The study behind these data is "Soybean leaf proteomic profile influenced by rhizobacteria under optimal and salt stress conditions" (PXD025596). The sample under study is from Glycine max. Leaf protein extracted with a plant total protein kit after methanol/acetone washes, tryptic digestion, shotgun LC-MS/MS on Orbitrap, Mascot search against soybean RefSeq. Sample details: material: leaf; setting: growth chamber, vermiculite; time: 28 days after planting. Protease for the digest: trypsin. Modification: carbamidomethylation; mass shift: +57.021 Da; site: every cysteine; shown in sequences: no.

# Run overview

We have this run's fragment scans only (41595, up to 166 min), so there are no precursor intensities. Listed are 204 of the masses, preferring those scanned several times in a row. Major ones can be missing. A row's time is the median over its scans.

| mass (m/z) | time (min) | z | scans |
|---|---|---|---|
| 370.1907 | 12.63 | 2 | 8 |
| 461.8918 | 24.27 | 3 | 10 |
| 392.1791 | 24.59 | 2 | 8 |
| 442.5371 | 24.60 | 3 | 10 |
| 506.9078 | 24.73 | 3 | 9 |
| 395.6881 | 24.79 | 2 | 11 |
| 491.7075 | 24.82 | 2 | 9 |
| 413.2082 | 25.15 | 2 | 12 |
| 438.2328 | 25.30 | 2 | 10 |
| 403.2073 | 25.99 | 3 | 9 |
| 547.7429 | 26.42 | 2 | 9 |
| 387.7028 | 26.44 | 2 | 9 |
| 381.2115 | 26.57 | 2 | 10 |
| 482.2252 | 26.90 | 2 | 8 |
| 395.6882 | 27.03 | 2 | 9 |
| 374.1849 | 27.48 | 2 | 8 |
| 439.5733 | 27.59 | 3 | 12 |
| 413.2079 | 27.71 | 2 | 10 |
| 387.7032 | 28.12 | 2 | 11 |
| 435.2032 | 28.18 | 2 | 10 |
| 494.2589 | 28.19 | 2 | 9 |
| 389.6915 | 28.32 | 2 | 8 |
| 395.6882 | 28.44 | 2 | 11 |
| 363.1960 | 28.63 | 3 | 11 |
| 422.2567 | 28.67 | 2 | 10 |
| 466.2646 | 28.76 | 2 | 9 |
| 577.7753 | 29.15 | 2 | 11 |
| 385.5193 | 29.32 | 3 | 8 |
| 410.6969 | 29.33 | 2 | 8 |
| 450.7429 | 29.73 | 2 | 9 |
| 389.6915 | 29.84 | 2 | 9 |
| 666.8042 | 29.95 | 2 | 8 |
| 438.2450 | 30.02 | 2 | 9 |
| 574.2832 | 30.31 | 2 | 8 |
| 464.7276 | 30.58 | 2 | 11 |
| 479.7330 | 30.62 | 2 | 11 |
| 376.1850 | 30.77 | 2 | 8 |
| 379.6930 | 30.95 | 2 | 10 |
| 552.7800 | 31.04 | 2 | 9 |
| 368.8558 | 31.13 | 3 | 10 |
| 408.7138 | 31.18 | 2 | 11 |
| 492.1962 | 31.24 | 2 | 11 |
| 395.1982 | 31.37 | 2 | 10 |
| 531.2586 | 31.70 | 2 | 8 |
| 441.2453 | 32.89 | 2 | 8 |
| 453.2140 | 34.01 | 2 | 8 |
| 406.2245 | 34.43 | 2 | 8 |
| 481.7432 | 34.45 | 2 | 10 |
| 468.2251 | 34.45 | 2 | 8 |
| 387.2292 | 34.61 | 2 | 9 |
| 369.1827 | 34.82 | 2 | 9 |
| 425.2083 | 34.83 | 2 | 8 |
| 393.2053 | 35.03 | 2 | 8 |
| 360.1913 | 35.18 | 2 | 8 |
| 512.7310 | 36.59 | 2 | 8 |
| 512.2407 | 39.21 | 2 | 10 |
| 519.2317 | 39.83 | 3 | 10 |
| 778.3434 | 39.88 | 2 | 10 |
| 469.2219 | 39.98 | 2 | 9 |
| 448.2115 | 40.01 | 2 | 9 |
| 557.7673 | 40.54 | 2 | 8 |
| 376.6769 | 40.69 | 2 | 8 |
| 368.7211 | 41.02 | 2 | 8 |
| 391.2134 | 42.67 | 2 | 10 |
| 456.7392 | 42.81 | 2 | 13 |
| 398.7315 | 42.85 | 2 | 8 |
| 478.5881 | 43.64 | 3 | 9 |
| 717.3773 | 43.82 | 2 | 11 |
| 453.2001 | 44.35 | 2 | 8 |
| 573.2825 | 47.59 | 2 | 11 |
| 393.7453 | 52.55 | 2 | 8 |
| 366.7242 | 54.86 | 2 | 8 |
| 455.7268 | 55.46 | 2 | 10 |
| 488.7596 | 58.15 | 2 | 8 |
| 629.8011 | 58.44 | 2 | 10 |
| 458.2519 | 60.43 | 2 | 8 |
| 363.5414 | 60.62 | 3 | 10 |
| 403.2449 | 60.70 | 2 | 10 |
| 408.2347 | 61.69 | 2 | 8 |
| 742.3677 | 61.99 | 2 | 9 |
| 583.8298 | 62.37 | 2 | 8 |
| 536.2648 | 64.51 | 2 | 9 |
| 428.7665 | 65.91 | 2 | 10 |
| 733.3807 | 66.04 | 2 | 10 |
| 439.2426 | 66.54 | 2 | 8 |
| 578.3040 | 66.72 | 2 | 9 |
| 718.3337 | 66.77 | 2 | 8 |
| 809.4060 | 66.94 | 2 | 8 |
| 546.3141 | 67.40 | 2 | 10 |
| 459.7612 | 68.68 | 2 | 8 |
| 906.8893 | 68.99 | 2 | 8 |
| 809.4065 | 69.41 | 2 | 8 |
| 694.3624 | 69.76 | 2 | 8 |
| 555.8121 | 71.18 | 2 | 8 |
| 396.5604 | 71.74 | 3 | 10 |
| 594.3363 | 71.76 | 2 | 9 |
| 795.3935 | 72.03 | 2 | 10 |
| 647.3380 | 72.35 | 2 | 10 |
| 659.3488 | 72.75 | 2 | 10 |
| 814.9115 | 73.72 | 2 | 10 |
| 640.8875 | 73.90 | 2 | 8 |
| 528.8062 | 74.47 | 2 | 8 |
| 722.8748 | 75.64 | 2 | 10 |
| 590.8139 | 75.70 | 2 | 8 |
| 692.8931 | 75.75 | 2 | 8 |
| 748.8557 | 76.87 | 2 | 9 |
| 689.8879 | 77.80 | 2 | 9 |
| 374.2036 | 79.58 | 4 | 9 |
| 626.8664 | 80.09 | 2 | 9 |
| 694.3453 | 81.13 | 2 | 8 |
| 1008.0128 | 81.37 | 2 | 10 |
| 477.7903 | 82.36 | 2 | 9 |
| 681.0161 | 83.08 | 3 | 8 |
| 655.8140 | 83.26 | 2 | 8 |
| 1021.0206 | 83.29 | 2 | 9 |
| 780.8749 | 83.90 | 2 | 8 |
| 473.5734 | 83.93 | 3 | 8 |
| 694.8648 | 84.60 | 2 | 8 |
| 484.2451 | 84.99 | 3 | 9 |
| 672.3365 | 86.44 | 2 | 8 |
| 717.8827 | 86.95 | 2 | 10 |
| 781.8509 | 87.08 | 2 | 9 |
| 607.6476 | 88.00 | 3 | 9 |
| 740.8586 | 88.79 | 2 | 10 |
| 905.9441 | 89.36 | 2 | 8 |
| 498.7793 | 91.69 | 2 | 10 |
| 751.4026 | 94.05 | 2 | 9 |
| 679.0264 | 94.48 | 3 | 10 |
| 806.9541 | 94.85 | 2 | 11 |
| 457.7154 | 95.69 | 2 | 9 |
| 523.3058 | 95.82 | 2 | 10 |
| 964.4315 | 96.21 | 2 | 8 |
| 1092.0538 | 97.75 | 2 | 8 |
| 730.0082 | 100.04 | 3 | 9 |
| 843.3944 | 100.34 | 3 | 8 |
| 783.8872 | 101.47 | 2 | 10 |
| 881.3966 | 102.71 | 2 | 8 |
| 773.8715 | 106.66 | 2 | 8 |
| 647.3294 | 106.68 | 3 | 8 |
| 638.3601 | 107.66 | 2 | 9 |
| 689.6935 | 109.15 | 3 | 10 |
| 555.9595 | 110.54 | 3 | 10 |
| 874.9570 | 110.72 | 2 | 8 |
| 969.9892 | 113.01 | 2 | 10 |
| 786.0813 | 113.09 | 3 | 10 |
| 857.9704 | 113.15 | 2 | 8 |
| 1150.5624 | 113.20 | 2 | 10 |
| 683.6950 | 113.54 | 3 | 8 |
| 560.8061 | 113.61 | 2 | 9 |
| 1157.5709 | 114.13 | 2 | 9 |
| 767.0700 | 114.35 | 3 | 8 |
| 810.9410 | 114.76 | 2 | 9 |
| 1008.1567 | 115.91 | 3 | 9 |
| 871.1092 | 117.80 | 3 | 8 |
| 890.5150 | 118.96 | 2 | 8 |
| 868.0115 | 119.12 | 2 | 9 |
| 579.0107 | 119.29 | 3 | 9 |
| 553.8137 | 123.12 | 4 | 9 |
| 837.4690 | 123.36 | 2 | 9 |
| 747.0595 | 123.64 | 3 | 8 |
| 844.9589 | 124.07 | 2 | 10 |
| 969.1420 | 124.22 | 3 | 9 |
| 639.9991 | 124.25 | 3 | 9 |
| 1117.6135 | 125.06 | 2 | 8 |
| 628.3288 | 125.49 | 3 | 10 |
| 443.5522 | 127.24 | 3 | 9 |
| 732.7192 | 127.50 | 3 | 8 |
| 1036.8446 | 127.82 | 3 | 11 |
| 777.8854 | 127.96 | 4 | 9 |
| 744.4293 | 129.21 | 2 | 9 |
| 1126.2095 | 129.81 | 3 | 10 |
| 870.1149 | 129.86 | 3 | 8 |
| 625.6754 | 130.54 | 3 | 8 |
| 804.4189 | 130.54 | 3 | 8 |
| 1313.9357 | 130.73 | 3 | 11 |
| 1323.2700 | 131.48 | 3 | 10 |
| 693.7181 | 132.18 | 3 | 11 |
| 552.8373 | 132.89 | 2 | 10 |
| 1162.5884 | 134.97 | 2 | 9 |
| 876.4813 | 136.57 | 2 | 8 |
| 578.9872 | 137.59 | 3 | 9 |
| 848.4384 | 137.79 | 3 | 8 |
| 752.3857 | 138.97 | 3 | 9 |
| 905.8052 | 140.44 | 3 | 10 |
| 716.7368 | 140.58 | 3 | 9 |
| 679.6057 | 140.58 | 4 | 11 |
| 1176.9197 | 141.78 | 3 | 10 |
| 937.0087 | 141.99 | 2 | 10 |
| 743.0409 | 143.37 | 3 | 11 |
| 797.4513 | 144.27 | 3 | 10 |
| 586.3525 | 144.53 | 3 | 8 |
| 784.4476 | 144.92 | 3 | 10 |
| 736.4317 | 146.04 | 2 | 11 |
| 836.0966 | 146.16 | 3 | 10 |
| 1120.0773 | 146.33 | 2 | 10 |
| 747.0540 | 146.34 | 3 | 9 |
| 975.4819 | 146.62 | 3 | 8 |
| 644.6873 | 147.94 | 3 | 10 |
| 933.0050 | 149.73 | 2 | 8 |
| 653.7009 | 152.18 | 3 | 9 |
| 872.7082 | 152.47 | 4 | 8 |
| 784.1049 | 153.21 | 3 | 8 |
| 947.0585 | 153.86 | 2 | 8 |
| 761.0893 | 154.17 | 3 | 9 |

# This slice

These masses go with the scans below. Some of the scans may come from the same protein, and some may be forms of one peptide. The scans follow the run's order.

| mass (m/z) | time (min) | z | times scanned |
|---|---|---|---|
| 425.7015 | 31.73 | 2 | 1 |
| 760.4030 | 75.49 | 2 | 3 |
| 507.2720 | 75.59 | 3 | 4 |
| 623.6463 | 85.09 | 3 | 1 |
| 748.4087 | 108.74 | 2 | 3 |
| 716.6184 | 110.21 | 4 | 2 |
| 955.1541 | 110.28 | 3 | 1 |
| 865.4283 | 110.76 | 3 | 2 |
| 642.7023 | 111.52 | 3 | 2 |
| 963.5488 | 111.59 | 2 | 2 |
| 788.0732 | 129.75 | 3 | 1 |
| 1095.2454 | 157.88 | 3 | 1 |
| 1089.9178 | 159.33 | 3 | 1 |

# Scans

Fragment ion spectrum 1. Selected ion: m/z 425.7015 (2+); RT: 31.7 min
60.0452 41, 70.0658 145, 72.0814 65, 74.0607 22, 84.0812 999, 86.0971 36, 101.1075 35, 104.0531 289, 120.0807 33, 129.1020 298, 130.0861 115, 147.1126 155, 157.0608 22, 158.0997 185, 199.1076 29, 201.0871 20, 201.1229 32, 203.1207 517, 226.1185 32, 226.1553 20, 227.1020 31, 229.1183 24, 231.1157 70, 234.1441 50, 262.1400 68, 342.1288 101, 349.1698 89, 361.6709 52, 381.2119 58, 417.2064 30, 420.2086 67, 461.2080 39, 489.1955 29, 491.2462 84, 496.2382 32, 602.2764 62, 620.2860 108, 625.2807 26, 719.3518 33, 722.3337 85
Candidate: MVEAASDK
Confidence: 99%
Protein: ribose-5-phosphate isomerase (LOC100792666, A0A0R0KPC8)
Fragment annotation:
60.0452 41 <imm. S>, 70.0658 145 <?>, 72.0814 65 <imm. V>, 74.0607 22 <?>, 84.0812 999 <imm. K-NH3>, 86.0971 36 <?>, 101.1075 35 <imm. K>, 104.0531 289 <imm. M>, 120.0807 33 <?>, 129.1020 298 <y1-H2O>, 130.0861 115 <y1-NH3>, 147.1126 155 <y1>, 157.0608 22 <?>, 158.0997 185 <?>, 199.1076 29 <?>, 201.0871 20 <internal-EA>, 201.1229 32 <internal-VE-CO>, 203.1207 517 <a2>, 226.1185 32 <?>, 226.1553 20 <?>, 227.1020 31 <?>, 229.1183 24 <internal-VE>, 231.1157 70 <b2>, 234.1441 50 <?>, 262.1400 68 <y2>, 342.1288 101 <?>, 349.1698 89 <y3>, 361.6709 52 <?>, 381.2119 58 <?>, 417.2064 30 <?>, 420.2086 67 <y4>, 461.2080 39 <?>, 489.1955 29 <?>, 491.2462 84 <y5>, 496.2382 32 <?>, 602.2764 62 <y6-H2O>, 620.2860 108 <y6>, 625.2807 26 <?>, 719.3518 33 <y7>, 722.3337 85 <?>
Probable co-eluting peptide: KPEDFSK, 2+, precursor 425.72. Ions: b2 226.1553, y2 234.1441, y3 381.2119, y4 496.2382, y5 625.2807, y6 722.3337

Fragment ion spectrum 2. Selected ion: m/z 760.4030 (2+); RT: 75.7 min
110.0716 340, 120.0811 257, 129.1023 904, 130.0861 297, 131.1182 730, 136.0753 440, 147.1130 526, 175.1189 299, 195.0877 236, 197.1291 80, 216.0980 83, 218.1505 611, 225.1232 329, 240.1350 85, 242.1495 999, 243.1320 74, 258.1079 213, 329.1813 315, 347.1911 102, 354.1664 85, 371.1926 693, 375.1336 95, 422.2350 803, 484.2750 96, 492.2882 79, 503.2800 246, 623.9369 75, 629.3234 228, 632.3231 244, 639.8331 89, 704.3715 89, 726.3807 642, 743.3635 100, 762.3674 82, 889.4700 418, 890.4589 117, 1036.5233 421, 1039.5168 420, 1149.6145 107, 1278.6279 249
Candidate: LQELFKEEGVEAK
Confidence: 99%
Protein: ribose-5-phosphate isomerase (LOC100792666, A0A0R0KPC8)
Fragment annotation:
110.0716 340 <?>, 120.0811 257 <imm. F>, 129.1023 904 <y1-H2O>, 130.0861 297 <y1-NH3>, 131.1182 730 <?>, 136.0753 440 <?>, 147.1130 526 <y1>, 175.1189 299 <?>, 195.0877 236 <?>, 197.1291 80 <?>, 216.0980 83 <?>, 218.1505 611 <y2>, 225.1232 329 <b2-NH3>, 240.1350 85 <?>, 242.1495 999 <b2>, 243.1320 74 <internal-EL>, 258.1079 213 <internal-QE>, 329.1813 315 <y3-H2O>, 347.1911 102 <y3>, 354.1664 85 <b3-NH3>, 371.1926 693 <b3>, 375.1336 95 <?>, 422.2350 803 <?>, 484.2750 96 <b4>, 492.2882 79 <?>, 503.2800 246 <y5>, 623.9369 75 <?>, 629.3234 228 <?>, 632.3231 244 <y6>, 639.8331 89 <y11^2+>, 704.3715 89 <?>, 726.3807 642 <?>, 743.3635 100 <y7-H2O>, 762.3674 82 <?>, 889.4700 418 <y8>, 890.4589 117 <?>, 1036.5233 421 <y9>, 1039.5168 420 <?>, 1149.6145 107 <y10>, 1278.6279 249 <?>

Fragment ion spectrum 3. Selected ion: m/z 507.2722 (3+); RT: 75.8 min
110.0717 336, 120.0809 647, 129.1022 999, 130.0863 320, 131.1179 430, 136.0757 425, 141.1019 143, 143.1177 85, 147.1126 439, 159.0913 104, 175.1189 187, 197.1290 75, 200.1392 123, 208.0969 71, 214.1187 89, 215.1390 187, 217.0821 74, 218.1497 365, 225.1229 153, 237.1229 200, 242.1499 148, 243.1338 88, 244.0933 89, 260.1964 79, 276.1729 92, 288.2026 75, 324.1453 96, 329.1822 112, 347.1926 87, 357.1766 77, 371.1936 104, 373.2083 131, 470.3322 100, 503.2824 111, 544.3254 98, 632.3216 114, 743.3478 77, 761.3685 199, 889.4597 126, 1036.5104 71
Same neutral mass as scan 2, at another charge and at about the same time. The peaks in common include that scan's b2, b3, y1, y2, y3, y5, y6 and y8.
Candidate: LQELFKEEGVEAK
Confidence: 99%
Protein: ribose-5-phosphate isomerase (LOC100792666, A0A0R0KPC8)
Fragment annotation:
110.0717 336 <?>, 120.0809 647 <imm. F>, 129.1022 999 <y1-H2O>, 130.0863 320 <y1-NH3>, 131.1179 430 <?>, 136.0757 425 <?>, 141.1019 143 <?>, 143.1177 85 <?>, 147.1126 439 <y1>, 159.0913 104 <?>, 175.1189 187 <?>, 197.1290 75 <?>, 200.1392 123 <y2-H2O>, 208.0969 71 <?>, 214.1187 89 <?>, 215.1390 187 <internal-EL-CO>, 217.0821 74 <?>, 218.1497 365 <y2>, 225.1229 153 <b2-NH3>, 237.1229 200 <?>, 242.1499 148 <b2>, 243.1338 88 <internal-EL>, 244.0933 89 <?>, 260.1964 79 <?>, 276.1729 92 <internal-FK>, 288.2026 75 <?>, 324.1453 96 <?>, 329.1822 112 <y3-H2O>, 347.1926 87 <y3>, 357.1766 77 <internal-GVEA>, 371.1936 104 <b3>, 373.2083 131 <?>, 470.3322 100 <?>, 503.2824 111 <y5>, 544.3254 98 <?>, 632.3216 114 <y6>, 743.3478 77 <?>, 761.3685 199 <y7>, 889.4597 126 <y8>, 1036.5104 71 <?>

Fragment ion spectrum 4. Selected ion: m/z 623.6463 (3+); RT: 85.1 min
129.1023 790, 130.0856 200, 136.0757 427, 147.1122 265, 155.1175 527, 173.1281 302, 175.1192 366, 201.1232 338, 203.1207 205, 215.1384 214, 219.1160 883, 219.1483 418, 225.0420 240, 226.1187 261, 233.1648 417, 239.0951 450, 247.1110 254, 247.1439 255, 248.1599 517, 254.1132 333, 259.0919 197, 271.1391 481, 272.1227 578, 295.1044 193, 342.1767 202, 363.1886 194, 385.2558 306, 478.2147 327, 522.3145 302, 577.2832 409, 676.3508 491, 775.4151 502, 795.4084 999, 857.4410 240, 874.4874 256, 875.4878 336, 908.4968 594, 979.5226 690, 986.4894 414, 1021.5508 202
Candidate: M[Oxidation]VEAASDKFVVVVDDTK
Confidence: 99%
Protein: ribose-5-phosphate isomerase (LOC100792666, A0A0R0KPC8)
Fragment annotation:
129.1023 790 <y1-H2O>, 130.0856 200 <y1-NH3>, 136.0757 427 <?>, 147.1122 265 <y1>, 155.1175 527 <?>, 173.1281 302 <?>, 175.1192 366 <?>, 201.1232 338 <?>, 203.1207 205 <?>, 215.1384 214 <?>, 219.1160 883 <a2>, 219.1483 418 <?>, 225.0420 240 <?>, 226.1187 261 <?>, 233.1648 417 <?>, 239.0951 450 <?>, 247.1110 254 <b2>, 247.1439 255 <?>, 248.1599 517 <y2>, 254.1132 333 <internal-EAA-H2O>, 259.0919 197 <?>, 271.1391 481 <?>, 272.1227 578 <internal-EAA>, 295.1044 193 <?>, 342.1767 202 <?>, 363.1886 194 <y3>, 385.2558 306 <?>, 478.2147 327 <y4>, 522.3145 302 <?>, 577.2832 409 <y5>, 676.3508 491 <y6>, 775.4151 502 <y7>, 795.4084 999 <?>, 857.4410 240 <?>, 874.4874 256 <y8>, 875.4878 336 <?>, 908.4968 594 <?>, 979.5226 690 <?>, 986.4894 414 <?>, 1021.5508 202 <y9>

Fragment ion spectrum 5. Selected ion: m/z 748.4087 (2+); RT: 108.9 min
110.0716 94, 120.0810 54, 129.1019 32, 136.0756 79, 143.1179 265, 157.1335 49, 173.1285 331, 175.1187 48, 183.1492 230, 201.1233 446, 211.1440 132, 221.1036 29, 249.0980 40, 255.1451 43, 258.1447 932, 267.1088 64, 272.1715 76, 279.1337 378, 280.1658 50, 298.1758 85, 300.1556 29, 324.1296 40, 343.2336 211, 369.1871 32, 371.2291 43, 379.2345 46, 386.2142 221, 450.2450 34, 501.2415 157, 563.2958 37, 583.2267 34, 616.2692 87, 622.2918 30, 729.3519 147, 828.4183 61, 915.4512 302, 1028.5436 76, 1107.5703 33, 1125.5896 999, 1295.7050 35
Candidate: SLGIPLSVLDDNPR
Confidence: 99%
Protein: ribose-5-phosphate isomerase (LOC100792666, A0A0R0KPC8)
Fragment annotation:
110.0716 94 <?>, 120.0810 54 <?>, 129.1019 32 <?>, 136.0756 79 <?>, 143.1179 265 <?>, 157.1335 49 <?>, 173.1285 331 <a2>, 175.1187 48 <y1>, 183.1492 230 <internal-IP-CO>, 201.1233 446 <b2>, 211.1440 132 <internal-IP>, 221.1036 29 <?>, 249.0980 40 <?>, 255.1451 43 <y2-NH3>, 258.1447 932 <b3>, 267.1088 64 <?>, 272.1715 76 <y2>, 279.1337 378 <?>, 280.1658 50 <internal-PLS-H2O>, 298.1758 85 <internal-PLS>, 300.1556 29 <?>, 324.1296 40 <?>, 343.2336 211 <a4>, 369.1871 32 <y3-NH3>, 371.2291 43 <b4>, 379.2345 46 <?>, 386.2142 221 <y3>, 450.2450 34 <?>, 501.2415 157 <y4>, 563.2958 37 <y10^2+>, 583.2267 34 <?>, 616.2692 87 <y5>, 622.2918 30 <?>, 729.3519 147 <y6>, 828.4183 61 <y7>, 915.4512 302 <y8>, 1028.5436 76 <y9>, 1107.5703 33 <y10-H2O>, 1125.5896 999 <y10>, 1295.7050 35 <y12>

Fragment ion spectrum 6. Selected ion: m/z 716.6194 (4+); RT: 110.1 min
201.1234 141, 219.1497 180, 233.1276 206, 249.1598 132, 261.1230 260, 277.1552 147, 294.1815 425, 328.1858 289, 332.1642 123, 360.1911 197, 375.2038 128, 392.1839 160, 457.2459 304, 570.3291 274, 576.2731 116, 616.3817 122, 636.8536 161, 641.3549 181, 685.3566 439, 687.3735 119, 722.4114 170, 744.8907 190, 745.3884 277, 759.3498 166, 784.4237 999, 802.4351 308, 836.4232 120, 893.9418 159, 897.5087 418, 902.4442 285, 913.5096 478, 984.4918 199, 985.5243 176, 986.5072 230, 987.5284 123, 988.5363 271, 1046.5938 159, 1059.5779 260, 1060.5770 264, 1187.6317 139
Candidate: LRLEESGKPYVTDNSNYIVDLYFK
Confidence: 99%
Protein: ribose-5-phosphate isomerase (LOC100792666, A0A0R0KPC8)
Fragment annotation:
201.1234 141 <internal-VT>, 219.1497 180 <?>, 233.1276 206 <internal-PY-CO>, 249.1598 132 <?>, 261.1230 260 <internal-PY>, 277.1552 147 <y2-NH3>, 294.1815 425 <y2>, 328.1858 289 <internal-IVD>, 332.1642 123 <?>, 360.1911 197 <internal-PYV>, 375.2038 128 <?>, 392.1839 160 <internal-DLY>, 457.2459 304 <y3>, 570.3291 274 <y4>, 576.2731 116 <?>, 616.3817 122 <?>, 636.8536 161 <b11^2+>, 641.3549 181 <b5>, 685.3566 439 <y5>, 687.3735 119 <b12^2+>, 722.4114 170 <?>, 744.8907 190 <b13^2+>, 745.3884 277 <b13^2+ isotope>, 759.3498 166 <?>, 784.4237 999 <y6>, 802.4351 308 <?>, 836.4232 120 <b15-H2O^2+>, 893.9418 159 <b16-NH3^2+>, 897.5087 418 <y7>, 902.4442 285 <b16^2+>, 913.5096 478 <b8>, 984.4918 199 <?>, 985.5243 176 <?>, 986.5072 230 <?>, 987.5284 123 <?>, 988.5363 271 <?>, 1046.5938 159 <?>, 1059.5779 260 <?>, 1060.5770 264 <y8>, 1187.6317 139 <?>

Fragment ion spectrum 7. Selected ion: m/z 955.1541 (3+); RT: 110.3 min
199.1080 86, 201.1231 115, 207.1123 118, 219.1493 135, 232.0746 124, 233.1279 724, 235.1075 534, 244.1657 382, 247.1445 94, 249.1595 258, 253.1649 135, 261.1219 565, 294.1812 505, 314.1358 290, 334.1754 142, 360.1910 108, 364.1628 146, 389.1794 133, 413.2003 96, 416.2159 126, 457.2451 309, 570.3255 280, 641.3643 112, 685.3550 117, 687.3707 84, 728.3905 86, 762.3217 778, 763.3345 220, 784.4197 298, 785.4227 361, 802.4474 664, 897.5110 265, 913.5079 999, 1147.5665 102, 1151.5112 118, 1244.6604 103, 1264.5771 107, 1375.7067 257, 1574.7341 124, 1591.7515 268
The same neutral mass as scan 6, in a different charge state and at about the same time. The peaks in common include that scan's b8, b12^2+, y2, y3, y4, y5, y6 and y7.
Candidate: LRLEESGKPYVTDNSNYIVDLYFK
Confidence: 99%
Protein: ribose-5-phosphate isomerase (LOC100792666, A0A0R0KPC8)
Fragment annotation:
199.1080 86 <?>, 201.1231 115 <internal-VT>, 207.1123 118 <?>, 219.1493 135 <?>, 232.0746 124 <?>, 233.1279 724 <internal-PY-CO>, 235.1075 534 <?>, 244.1657 382 <?>, 247.1445 94 <?>, 249.1595 258 <?>, 253.1649 135 <b2-NH3>, 261.1219 565 <internal-PY>, 294.1812 505 <y2>, 314.1358 290 <?>, 334.1754 142 <y5-H2O^2+>, 360.1910 108 <internal-PYV>, 364.1628 146 <?>, 389.1794 133 <?>, 413.2003 96 <?>, 416.2159 126 <?>, 457.2451 309 <y3>, 570.3255 280 <y4>, 641.3643 112 <b5>, 685.3550 117 <y5>, 687.3707 84 <b12^2+>, 728.3905 86 <b6>, 762.3217 778 <?>, 763.3345 220 <?>, 784.4197 298 <y6>, 785.4227 361 <b7>, 802.4474 664 <?>, 897.5110 265 <y7>, 913.5079 999 <b8>, 1147.5665 102 <b20^2+>, 1151.5112 118 <?>, 1244.6604 103 <?>, 1264.5771 107 <?>, 1375.7067 257 <y11>, 1574.7341 124 <y13-NH3>, 1591.7515 268 <y13>

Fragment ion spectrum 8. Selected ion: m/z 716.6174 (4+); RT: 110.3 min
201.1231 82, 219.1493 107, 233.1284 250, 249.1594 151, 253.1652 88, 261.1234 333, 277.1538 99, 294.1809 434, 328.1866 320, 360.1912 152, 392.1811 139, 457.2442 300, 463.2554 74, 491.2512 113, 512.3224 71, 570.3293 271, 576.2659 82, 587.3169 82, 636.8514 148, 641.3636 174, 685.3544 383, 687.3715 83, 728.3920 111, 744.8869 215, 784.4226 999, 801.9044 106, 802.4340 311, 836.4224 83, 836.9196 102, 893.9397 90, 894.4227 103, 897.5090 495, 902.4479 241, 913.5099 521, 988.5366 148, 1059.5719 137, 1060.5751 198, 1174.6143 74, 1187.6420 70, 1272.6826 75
Same neutral mass as scan 7, in a different charge state and at about the same time. Shared peaks include that scan's b8, b12^2+, y2, y3, y4, y5, y6 and y7.
Candidate: LRLEESGKPYVTDNSNYIVDLYFK
Confidence: 99%
Protein: ribose-5-phosphate isomerase (LOC100792666, A0A0R0KPC8)
Fragment annotation:
201.1231 82 <internal-VT>, 219.1493 107 <?>, 233.1284 250 <internal-PY-CO>, 249.1594 151 <?>, 253.1652 88 <b2-NH3>, 261.1234 333 <internal-PY>, 277.1538 99 <y2-NH3>, 294.1809 434 <y2>, 328.1866 320 <internal-IVD>, 360.1912 152 <internal-PYV>, 392.1811 139 <internal-DLY>, 457.2442 300 <y3>, 463.2554 74 <?>, 491.2512 113 <internal-YIVD>, 512.3224 71 <b4>, 570.3293 271 <y4>, 576.2659 82 <internal-PYVTD>, 587.3169 82 <b10^2+>, 636.8514 148 <b11^2+>, 641.3636 174 <b5>, 685.3544 383 <y5>, 687.3715 83 <b12^2+>, 728.3920 111 <b6>, 744.8869 215 <b13^2+>, 784.4226 999 <y6>, 801.9044 106 <b14^2+>, 802.4340 311 <?>, 836.4224 83 <b15-H2O^2+>, 836.9196 102 <b15-NH3^2+>, 893.9397 90 <b16-NH3^2+>, 894.4227 103 <?>, 897.5090 495 <y7>, 902.4479 241 <b16^2+>, 913.5099 521 <b8>, 988.5366 148 <?>, 1059.5719 137 <?>, 1060.5751 198 <y8>, 1174.6143 74 <y9>, 1187.6420 70 <?>, 1272.6826 75 <b11>

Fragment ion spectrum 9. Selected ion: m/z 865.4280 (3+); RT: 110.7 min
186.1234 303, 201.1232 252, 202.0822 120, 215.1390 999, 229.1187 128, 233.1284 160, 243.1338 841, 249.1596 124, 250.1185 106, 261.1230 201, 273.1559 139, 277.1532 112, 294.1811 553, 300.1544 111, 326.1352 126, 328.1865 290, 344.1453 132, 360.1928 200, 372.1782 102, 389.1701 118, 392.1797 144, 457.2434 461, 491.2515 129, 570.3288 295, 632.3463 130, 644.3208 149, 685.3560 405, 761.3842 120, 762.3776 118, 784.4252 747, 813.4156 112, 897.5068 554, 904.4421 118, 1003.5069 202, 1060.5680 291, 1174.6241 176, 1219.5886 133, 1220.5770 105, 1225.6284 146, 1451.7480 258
Compared with scan 7, the neutral mass is about 269.18 Da lighter. Recurring here: that scan's y2, y3, y4, y5, y6 and y7. Shifted by that mass: scan 7's b5 to 372.1782 (b3 here), b8 to 644.3208 (b6 here).
Candidate: LEESGKPYVTDNSNYIVDLYFK
Confidence: 99%
Protein: ribose-5-phosphate isomerase (LOC100792666, A0A0R0KPC8)
Fragment annotation:
186.1234 303 <internal-GK>, 201.1232 252 <internal-VT>, 202.0822 120 <internal-NS>, 215.1390 999 <a2>, 229.1187 128 <internal-DL>, 233.1284 160 <internal-PY-CO>, 243.1338 841 <b2>, 249.1596 124 <?>, 250.1185 106 <?>, 261.1230 201 <internal-PY>, 273.1559 139 <internal-SGK>, 277.1532 112 <y2-NH3>, 294.1811 553 <y2>, 300.1544 111 <?>, 326.1352 126 <?>, 328.1865 290 <internal-IVD>, 344.1453 132 <?>, 360.1928 200 <internal-PYV>, 372.1782 102 <b3>, 389.1701 118 <?>, 392.1797 144 <internal-DLY>, 457.2434 461 <y3>, 491.2515 129 <internal-YIVD>, 570.3288 295 <y4>, 632.3463 130 <?>, 644.3208 149 <b6>, 685.3560 405 <y5>, 761.3842 120 <?>, 762.3776 118 <?>, 784.4252 747 <y6>, 813.4156 112 <?>, 897.5068 554 <y7>, 904.4421 118 <b8>, 1003.5069 202 <b9>, 1060.5680 291 <y8>, 1174.6241 176 <y9>, 1219.5886 133 <b11>, 1220.5770 105 <?>, 1225.6284 146 <?>, 1451.7480 258 <?>

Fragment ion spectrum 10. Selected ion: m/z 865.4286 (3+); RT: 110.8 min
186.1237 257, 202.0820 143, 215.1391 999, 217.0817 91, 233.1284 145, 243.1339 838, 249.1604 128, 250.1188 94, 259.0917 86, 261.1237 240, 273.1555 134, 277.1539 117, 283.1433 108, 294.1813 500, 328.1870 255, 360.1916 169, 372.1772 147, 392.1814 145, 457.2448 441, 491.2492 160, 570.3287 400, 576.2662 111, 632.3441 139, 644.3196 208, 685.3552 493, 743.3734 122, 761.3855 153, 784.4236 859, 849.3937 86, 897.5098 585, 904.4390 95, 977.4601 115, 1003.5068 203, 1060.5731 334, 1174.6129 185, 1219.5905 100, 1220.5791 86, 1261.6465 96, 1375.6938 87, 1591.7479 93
The same precursor as scan 9 and at about the same time. The peaks in common include that scan's y2, y3, y4, y5, y6, y7, y8 and y9.
Candidate: LEESGKPYVTDNSNYIVDLYFK
Confidence: 99%
Protein: ribose-5-phosphate isomerase (LOC100792666, A0A0R0KPC8)
Fragment annotation:
186.1237 257 <internal-GK>, 202.0820 143 <internal-NS>, 215.1391 999 <a2>, 217.0817 91 <internal-ES>, 233.1284 145 <internal-PY-CO>, 243.1339 838 <b2>, 249.1604 128 <?>, 250.1188 94 <?>, 259.0917 86 <internal-EE>, 261.1237 240 <internal-PY>, 273.1555 134 <internal-SGK>, 277.1539 117 <y2-NH3>, 283.1433 108 <?>, 294.1813 500 <y2>, 328.1870 255 <internal-IVD>, 360.1916 169 <internal-PYV>, 372.1772 147 <b3>, 392.1814 145 <internal-DLY>, 457.2448 441 <y3>, 491.2492 160 <internal-YIVD>, 570.3287 400 <y4>, 576.2662 111 <internal-PYVTD>, 632.3441 139 <?>, 644.3196 208 <b6>, 685.3552 493 <y5>, 743.3734 122 <?>, 761.3855 153 <?>, 784.4236 859 <y6>, 849.3937 86 <b15^2+>, 897.5098 585 <y7>, 904.4390 95 <b8>, 977.4601 115 <?>, 1003.5068 203 <b9>, 1060.5731 334 <y8>, 1174.6129 185 <y9>, 1219.5905 100 <b11>, 1220.5791 86 <?>, 1261.6465 96 <y10>, 1375.6938 87 <y11>, 1591.7479 93 <y13>

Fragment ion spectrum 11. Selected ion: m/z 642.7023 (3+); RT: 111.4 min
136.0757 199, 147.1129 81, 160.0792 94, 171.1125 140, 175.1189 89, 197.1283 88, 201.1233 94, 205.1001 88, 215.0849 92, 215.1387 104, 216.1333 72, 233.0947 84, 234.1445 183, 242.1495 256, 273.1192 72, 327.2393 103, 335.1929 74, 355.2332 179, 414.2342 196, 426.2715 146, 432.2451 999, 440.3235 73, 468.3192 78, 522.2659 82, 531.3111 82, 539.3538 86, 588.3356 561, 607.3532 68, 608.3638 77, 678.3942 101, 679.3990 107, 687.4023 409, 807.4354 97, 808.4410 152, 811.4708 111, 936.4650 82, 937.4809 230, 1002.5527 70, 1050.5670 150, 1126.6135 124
Candidate: LGALLASGQLSDIVGVPTSK
Confidence: 99%
Protein: ribose-5-phosphate isomerase (LOC100792666, A0A0R0KPC8)
Fragment annotation:
136.0757 199 <?>, 147.1129 81 <y1>, 160.0792 94 <?>, 171.1125 140 <b2>, 175.1189 89 <?>, 197.1283 88 <internal-VP>, 201.1233 94 <internal-LS>, 205.1001 88 <?>, 215.0849 92 <?>, 215.1387 104 <?>, 216.1333 72 <y2-H2O>, 233.0947 84 <?>, 234.1445 183 <y2>, 242.1495 256 <b3>, 273.1192 72 <internal-SGQ>, 327.2393 103 <a4>, 335.1929 74 <y3>, 355.2332 179 <b4>, 414.2342 196 <y4-H2O>, 426.2715 146 <?>, 432.2451 999 <y4>, 440.3235 73 <a5>, 468.3192 78 <b5>, 522.2659 82 <?>, 531.3111 82 <y5>, 539.3538 86 <b6>, 588.3356 561 <y6>, 607.3532 68 <?>, 608.3638 77 <?>, 678.3942 101 <?>, 679.3990 107 <?>, 687.4023 409 <y7>, 807.4354 97 <?>, 808.4410 152 <?>, 811.4708 111 <b9>, 936.4650 82 <?>, 937.4809 230 <?>, 1002.5527 70 <y10>, 1050.5670 150 <?>, 1126.6135 124 <b12>

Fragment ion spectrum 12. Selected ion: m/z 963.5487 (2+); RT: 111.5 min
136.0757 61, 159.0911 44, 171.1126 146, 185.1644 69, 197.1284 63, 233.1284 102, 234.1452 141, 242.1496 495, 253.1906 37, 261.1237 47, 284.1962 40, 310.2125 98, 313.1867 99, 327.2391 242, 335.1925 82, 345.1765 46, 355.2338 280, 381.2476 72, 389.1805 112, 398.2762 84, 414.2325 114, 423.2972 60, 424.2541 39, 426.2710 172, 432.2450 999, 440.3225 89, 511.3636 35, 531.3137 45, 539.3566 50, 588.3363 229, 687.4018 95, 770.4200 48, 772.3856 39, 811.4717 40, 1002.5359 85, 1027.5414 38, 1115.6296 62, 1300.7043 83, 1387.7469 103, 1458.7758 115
The same neutral mass as scan 11, in a different charge state and at about the same time. Recurring here: that scan's b9, y2, y3, y4, y5, y6, y7 and y10.
Candidate: LGALLASGQLSDIVGVPTSK
Confidence: 99%
Protein: ribose-5-phosphate isomerase (LOC100792666, A0A0R0KPC8)
Fragment annotation:
136.0757 61 <?>, 159.0911 44 <?>, 171.1126 146 <b2>, 185.1644 69 <?>, 197.1284 63 <internal-VP>, 233.1284 102 <?>, 234.1452 141 <y2>, 242.1496 495 <b3>, 253.1906 37 <?>, 261.1237 47 <?>, 284.1962 40 <?>, 310.2125 98 <?>, 313.1867 99 <?>, 327.2391 242 <a4>, 335.1925 82 <y3>, 345.1765 46 <?>, 355.2338 280 <b4>, 381.2476 72 <?>, 389.1805 112 <?>, 398.2762 84 <?>, 414.2325 114 <y4-H2O>, 423.2972 60 <?>, 424.2541 39 <?>, 426.2710 172 <?>, 432.2450 999 <y4>, 440.3225 89 <?>, 511.3636 35 <a6>, 531.3137 45 <y5>, 539.3566 50 <b6>, 588.3363 229 <y6>, 687.4018 95 <y7>, 770.4200 48 <?>, 772.3856 39 <?>, 811.4717 40 <b9>, 1002.5359 85 <y10>, 1027.5414 38 <?>, 1115.6296 62 <y11>, 1300.7043 83 <y13>, 1387.7469 103 <y14>, 1458.7758 115 <y15>

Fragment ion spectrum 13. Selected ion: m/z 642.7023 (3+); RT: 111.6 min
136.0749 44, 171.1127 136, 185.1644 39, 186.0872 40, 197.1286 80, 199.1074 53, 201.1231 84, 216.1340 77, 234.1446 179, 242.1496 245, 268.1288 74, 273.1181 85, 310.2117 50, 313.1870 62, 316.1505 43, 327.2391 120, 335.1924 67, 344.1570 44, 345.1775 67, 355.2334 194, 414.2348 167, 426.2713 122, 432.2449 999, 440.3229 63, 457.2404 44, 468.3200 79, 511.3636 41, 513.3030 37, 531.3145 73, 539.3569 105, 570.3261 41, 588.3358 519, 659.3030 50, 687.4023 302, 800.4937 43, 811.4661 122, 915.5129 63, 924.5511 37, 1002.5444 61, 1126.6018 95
Same precursor as scan 11 and at about the same time. Recurring here: that scan's b12, y2, y3, y4, y5, y6, y7 and y10.
Candidate: LGALLASGQLSDIVGVPTSK
Confidence: 99%
Protein: ribose-5-phosphate isomerase (LOC100792666, A0A0R0KPC8)
Fragment annotation:
136.0749 44 <?>, 171.1127 136 <b2>, 185.1644 39 <?>, 186.0872 40 <internal-GQ>, 197.1286 80 <internal-VP>, 199.1074 53 <internal-PT>, 201.1231 84 <internal-LS>, 216.1340 77 <y2-H2O>, 234.1446 179 <y2>, 242.1496 245 <b3>, 268.1288 74 <?>, 273.1181 85 <internal-SGQ>, 310.2117 50 <?>, 313.1870 62 <?>, 316.1505 43 <internal-LSD>, 327.2391 120 <a4>, 335.1924 67 <y3>, 344.1570 44 <internal-ASGQ>, 345.1775 67 <?>, 355.2334 194 <b4>, 414.2348 167 <y4-H2O>, 426.2713 122 <?>, 432.2449 999 <y4>, 440.3229 63 <a5>, 457.2404 44 <?>, 468.3200 79 <b5>, 511.3636 41 <a6>, 513.3030 37 <y5-H2O>, 531.3145 73 <y5>, 539.3569 105 <b6>, 570.3261 41 <y6-H2O>, 588.3358 519 <y6>, 659.3030 50 <?>, 687.4023 302 <y7>, 800.4937 43 <y8>, 811.4661 122 <b9>, 915.5129 63 <y9>, 924.5511 37 <b10>, 1002.5444 61 <y10>, 1126.6018 95 <b12>

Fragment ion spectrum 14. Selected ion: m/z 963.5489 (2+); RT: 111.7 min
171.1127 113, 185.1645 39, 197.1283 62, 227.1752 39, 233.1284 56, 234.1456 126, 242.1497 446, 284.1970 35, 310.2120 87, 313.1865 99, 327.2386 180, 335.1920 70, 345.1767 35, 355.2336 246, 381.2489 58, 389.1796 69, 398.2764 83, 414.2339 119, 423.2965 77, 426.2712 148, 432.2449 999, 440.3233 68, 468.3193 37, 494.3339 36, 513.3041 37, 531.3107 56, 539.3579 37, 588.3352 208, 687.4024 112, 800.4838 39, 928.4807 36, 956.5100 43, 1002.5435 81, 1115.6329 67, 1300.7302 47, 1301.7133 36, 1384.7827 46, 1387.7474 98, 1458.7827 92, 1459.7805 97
Same precursor as scan 12 and at about the same time. Shared peaks include scan 12's y5, y6, y7, y10, y11, y13, y14 and y15.
Candidate: LGALLASGQLSDIVGVPTSK
Confidence: 99%
Protein: ribose-5-phosphate isomerase (LOC100792666, A0A0R0KPC8)
Fragment annotation:
171.1127 113 <b2>, 185.1645 39 <?>, 197.1283 62 <internal-VP>, 227.1752 39 <internal-LL>, 233.1284 56 <?>, 234.1456 126 <y2>, 242.1497 446 <b3>, 284.1970 35 <?>, 310.2120 87 <?>, 313.1865 99 <?>, 327.2386 180 <a4>, 335.1920 70 <y3>, 345.1767 35 <?>, 355.2336 246 <b4>, 381.2489 58 <?>, 389.1796 69 <?>, 398.2764 83 <?>, 414.2339 119 <y4-H2O>, 423.2965 77 <?>, 426.2712 148 <?>, 432.2449 999 <y4>, 440.3233 68 <a5>, 468.3193 37 <b5>, 494.3339 36 <?>, 513.3041 37 <y5-H2O>, 531.3107 56 <y5>, 539.3579 37 <b6>, 588.3352 208 <y6>, 687.4024 112 <y7>, 800.4838 39 <y8>, 928.4807 36 <?>, 956.5100 43 <?>, 1002.5435 81 <y10>, 1115.6329 67 <y11>, 1300.7302 47 <y13>, 1301.7133 36 <?>, 1384.7827 46 <?>, 1387.7474 98 <y14>, 1458.7827 92 <y15>, 1459.7805 97 <y15 isotope>

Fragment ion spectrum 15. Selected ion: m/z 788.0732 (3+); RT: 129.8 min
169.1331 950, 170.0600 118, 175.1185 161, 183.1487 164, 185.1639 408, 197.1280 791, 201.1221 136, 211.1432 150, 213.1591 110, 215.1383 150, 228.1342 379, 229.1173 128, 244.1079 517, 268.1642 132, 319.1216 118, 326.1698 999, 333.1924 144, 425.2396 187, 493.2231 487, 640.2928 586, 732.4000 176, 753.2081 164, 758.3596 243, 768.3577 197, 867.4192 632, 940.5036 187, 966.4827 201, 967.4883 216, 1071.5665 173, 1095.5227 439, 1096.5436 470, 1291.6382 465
Candidate: LVDGLGGSGLAMPVEVVQFCWK
Confidence: 90%
Protein: ribose-5-phosphate isomerase (LOC100792666, A0A0R0KPC8)
Fragment annotation:
169.1331 950 <?>, 170.0600 118 <?>, 175.1185 161 <?>, 183.1487 164 <?>, 185.1639 408 <a2>, 197.1280 791 <?>, 201.1221 136 <?>, 211.1432 150 <?>, 213.1591 110 <b2>, 215.1383 150 <?>, 228.1342 379 <internal-GLG>, 229.1173 128 <?>, 244.1079 517 <?>, 268.1642 132 <?>, 319.1216 118 <?>, 326.1698 999 <internal-PVE>, 333.1924 144 <y2>, 425.2396 187 <internal-PVEV>, 493.2231 487 <y3>, 640.2928 586 <y4>, 732.4000 176 <?>, 753.2081 164 <?>, 758.3596 243 <?>, 768.3577 197 <y5>, 867.4192 632 <y6>, 940.5036 187 <b11>, 966.4827 201 <y7>, 967.4883 216 <y7 isotope>, 1071.5665 173 <b12>, 1095.5227 439 <y8>, 1096.5436 470 <?>, 1291.6382 465 <y10>

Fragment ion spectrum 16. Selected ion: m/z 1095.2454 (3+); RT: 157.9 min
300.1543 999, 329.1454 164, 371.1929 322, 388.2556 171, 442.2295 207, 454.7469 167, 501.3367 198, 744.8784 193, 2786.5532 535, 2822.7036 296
Candidate: DALAAGAEISALEGVVEHGLFLNM[Oxidation]ATSVIIAGK
Confidence: 60%
Lower-ranked matches: something else, 40%
Protein: ribose-5-phosphate isomerase (LOC100792666, A0A0R0KPC8), if the peptide is right
Fragment annotation:
300.1543 999 <b3>, 329.1454 164 <internal-AGAE>, 371.1929 322 <b4>, 388.2556 171 <y4>, 442.2295 207 <b5>, 454.7469 167 <?>, 501.3367 198 <y5>, 744.8784 193 <?>, 2786.5532 535 <?>, 2822.7036 296 <?>

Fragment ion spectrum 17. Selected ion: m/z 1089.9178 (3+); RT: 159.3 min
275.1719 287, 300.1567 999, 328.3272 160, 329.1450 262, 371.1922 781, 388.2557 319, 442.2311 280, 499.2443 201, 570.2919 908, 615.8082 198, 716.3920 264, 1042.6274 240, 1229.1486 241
Candidate: DALAAGAEISALEGVVEHGLFLNMATSVIIAGK
Confidence: 60%
Lower-ranked matches: something else, 40%
Protein: ribose-5-phosphate isomerase (LOC100792666, A0A0R0KPC8), if the peptide is right
Fragment annotation:
275.1719 287 <y3>, 300.1567 999 <b3>, 328.3272 160 <?>, 329.1450 262 <internal-AGAE>, 371.1922 781 <b4>, 388.2557 319 <y4>, 442.2311 280 <b5>, 499.2443 201 <b6>, 570.2919 908 <b7>, 615.8082 198 <?>, 716.3920 264 <?>, 1042.6274 240 <?>, 1229.1486 241 <?>

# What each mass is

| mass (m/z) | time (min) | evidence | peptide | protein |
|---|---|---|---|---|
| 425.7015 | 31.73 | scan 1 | MVEAASDK | ribose-5-phosphate isomerase (A0A0R0KPC8) |
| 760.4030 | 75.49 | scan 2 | LQELFKEEGVEAK | ribose-5-phosphate isomerase (A0A0R0KPC8) |
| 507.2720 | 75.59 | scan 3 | LQELFKEEGVEAK | ribose-5-phosphate isomerase (A0A0R0KPC8) |
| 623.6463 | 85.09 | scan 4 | M[Oxidation]VEAASDKFVVVVDDTK | ribose-5-phosphate isomerase (A0A0R0KPC8) |
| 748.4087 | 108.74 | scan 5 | SLGIPLSVLDDNPR | ribose-5-phosphate isomerase (A0A0R0KPC8) |
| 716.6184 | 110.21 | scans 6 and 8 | LRLEESGKPYVTDNSNYIVDLYFK | ribose-5-phosphate isomerase (A0A0R0KPC8) |
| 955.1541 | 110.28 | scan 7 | LRLEESGKPYVTDNSNYIVDLYFK | ribose-5-phosphate isomerase (A0A0R0KPC8) |
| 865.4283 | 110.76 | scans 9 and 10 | LEESGKPYVTDNSNYIVDLYFK | ribose-5-phosphate isomerase (A0A0R0KPC8) |
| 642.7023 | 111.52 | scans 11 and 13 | LGALLASGQLSDIVGVPTSK | ribose-5-phosphate isomerase (A0A0R0KPC8) |
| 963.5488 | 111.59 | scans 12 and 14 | LGALLASGQLSDIVGVPTSK | ribose-5-phosphate isomerase (A0A0R0KPC8) |
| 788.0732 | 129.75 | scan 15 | LVDGLGGSGLAMPVEVVQFCWK | ribose-5-phosphate isomerase (A0A0R0KPC8) |
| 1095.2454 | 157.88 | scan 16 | DALAAGAEISALEGVVEHGLFLNM[Oxidation]ATSVIIAGK (uncertain) | ribose-5-phosphate isomerase (A0A0R0KPC8), if the peptide is right |
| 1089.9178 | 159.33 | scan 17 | DALAAGAEISALEGVVEHGLFLNMATSVIIAGK (uncertain) | ribose-5-phosphate isomerase (A0A0R0KPC8), if the peptide is right |

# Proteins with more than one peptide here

- Scans 1, 2, 3, 4, 5, 6, 7, 8, 9, 10, 11, 12, 13, 14 and 15: 8 peptides of ribose-5-phosphate isomerase (LOC100792666, A0A0R0KPC8). These scans cover residues 86-105, 113-126, 156-194 and 200-236 of its 281 residues. Scans 16 and 17 may belong here too.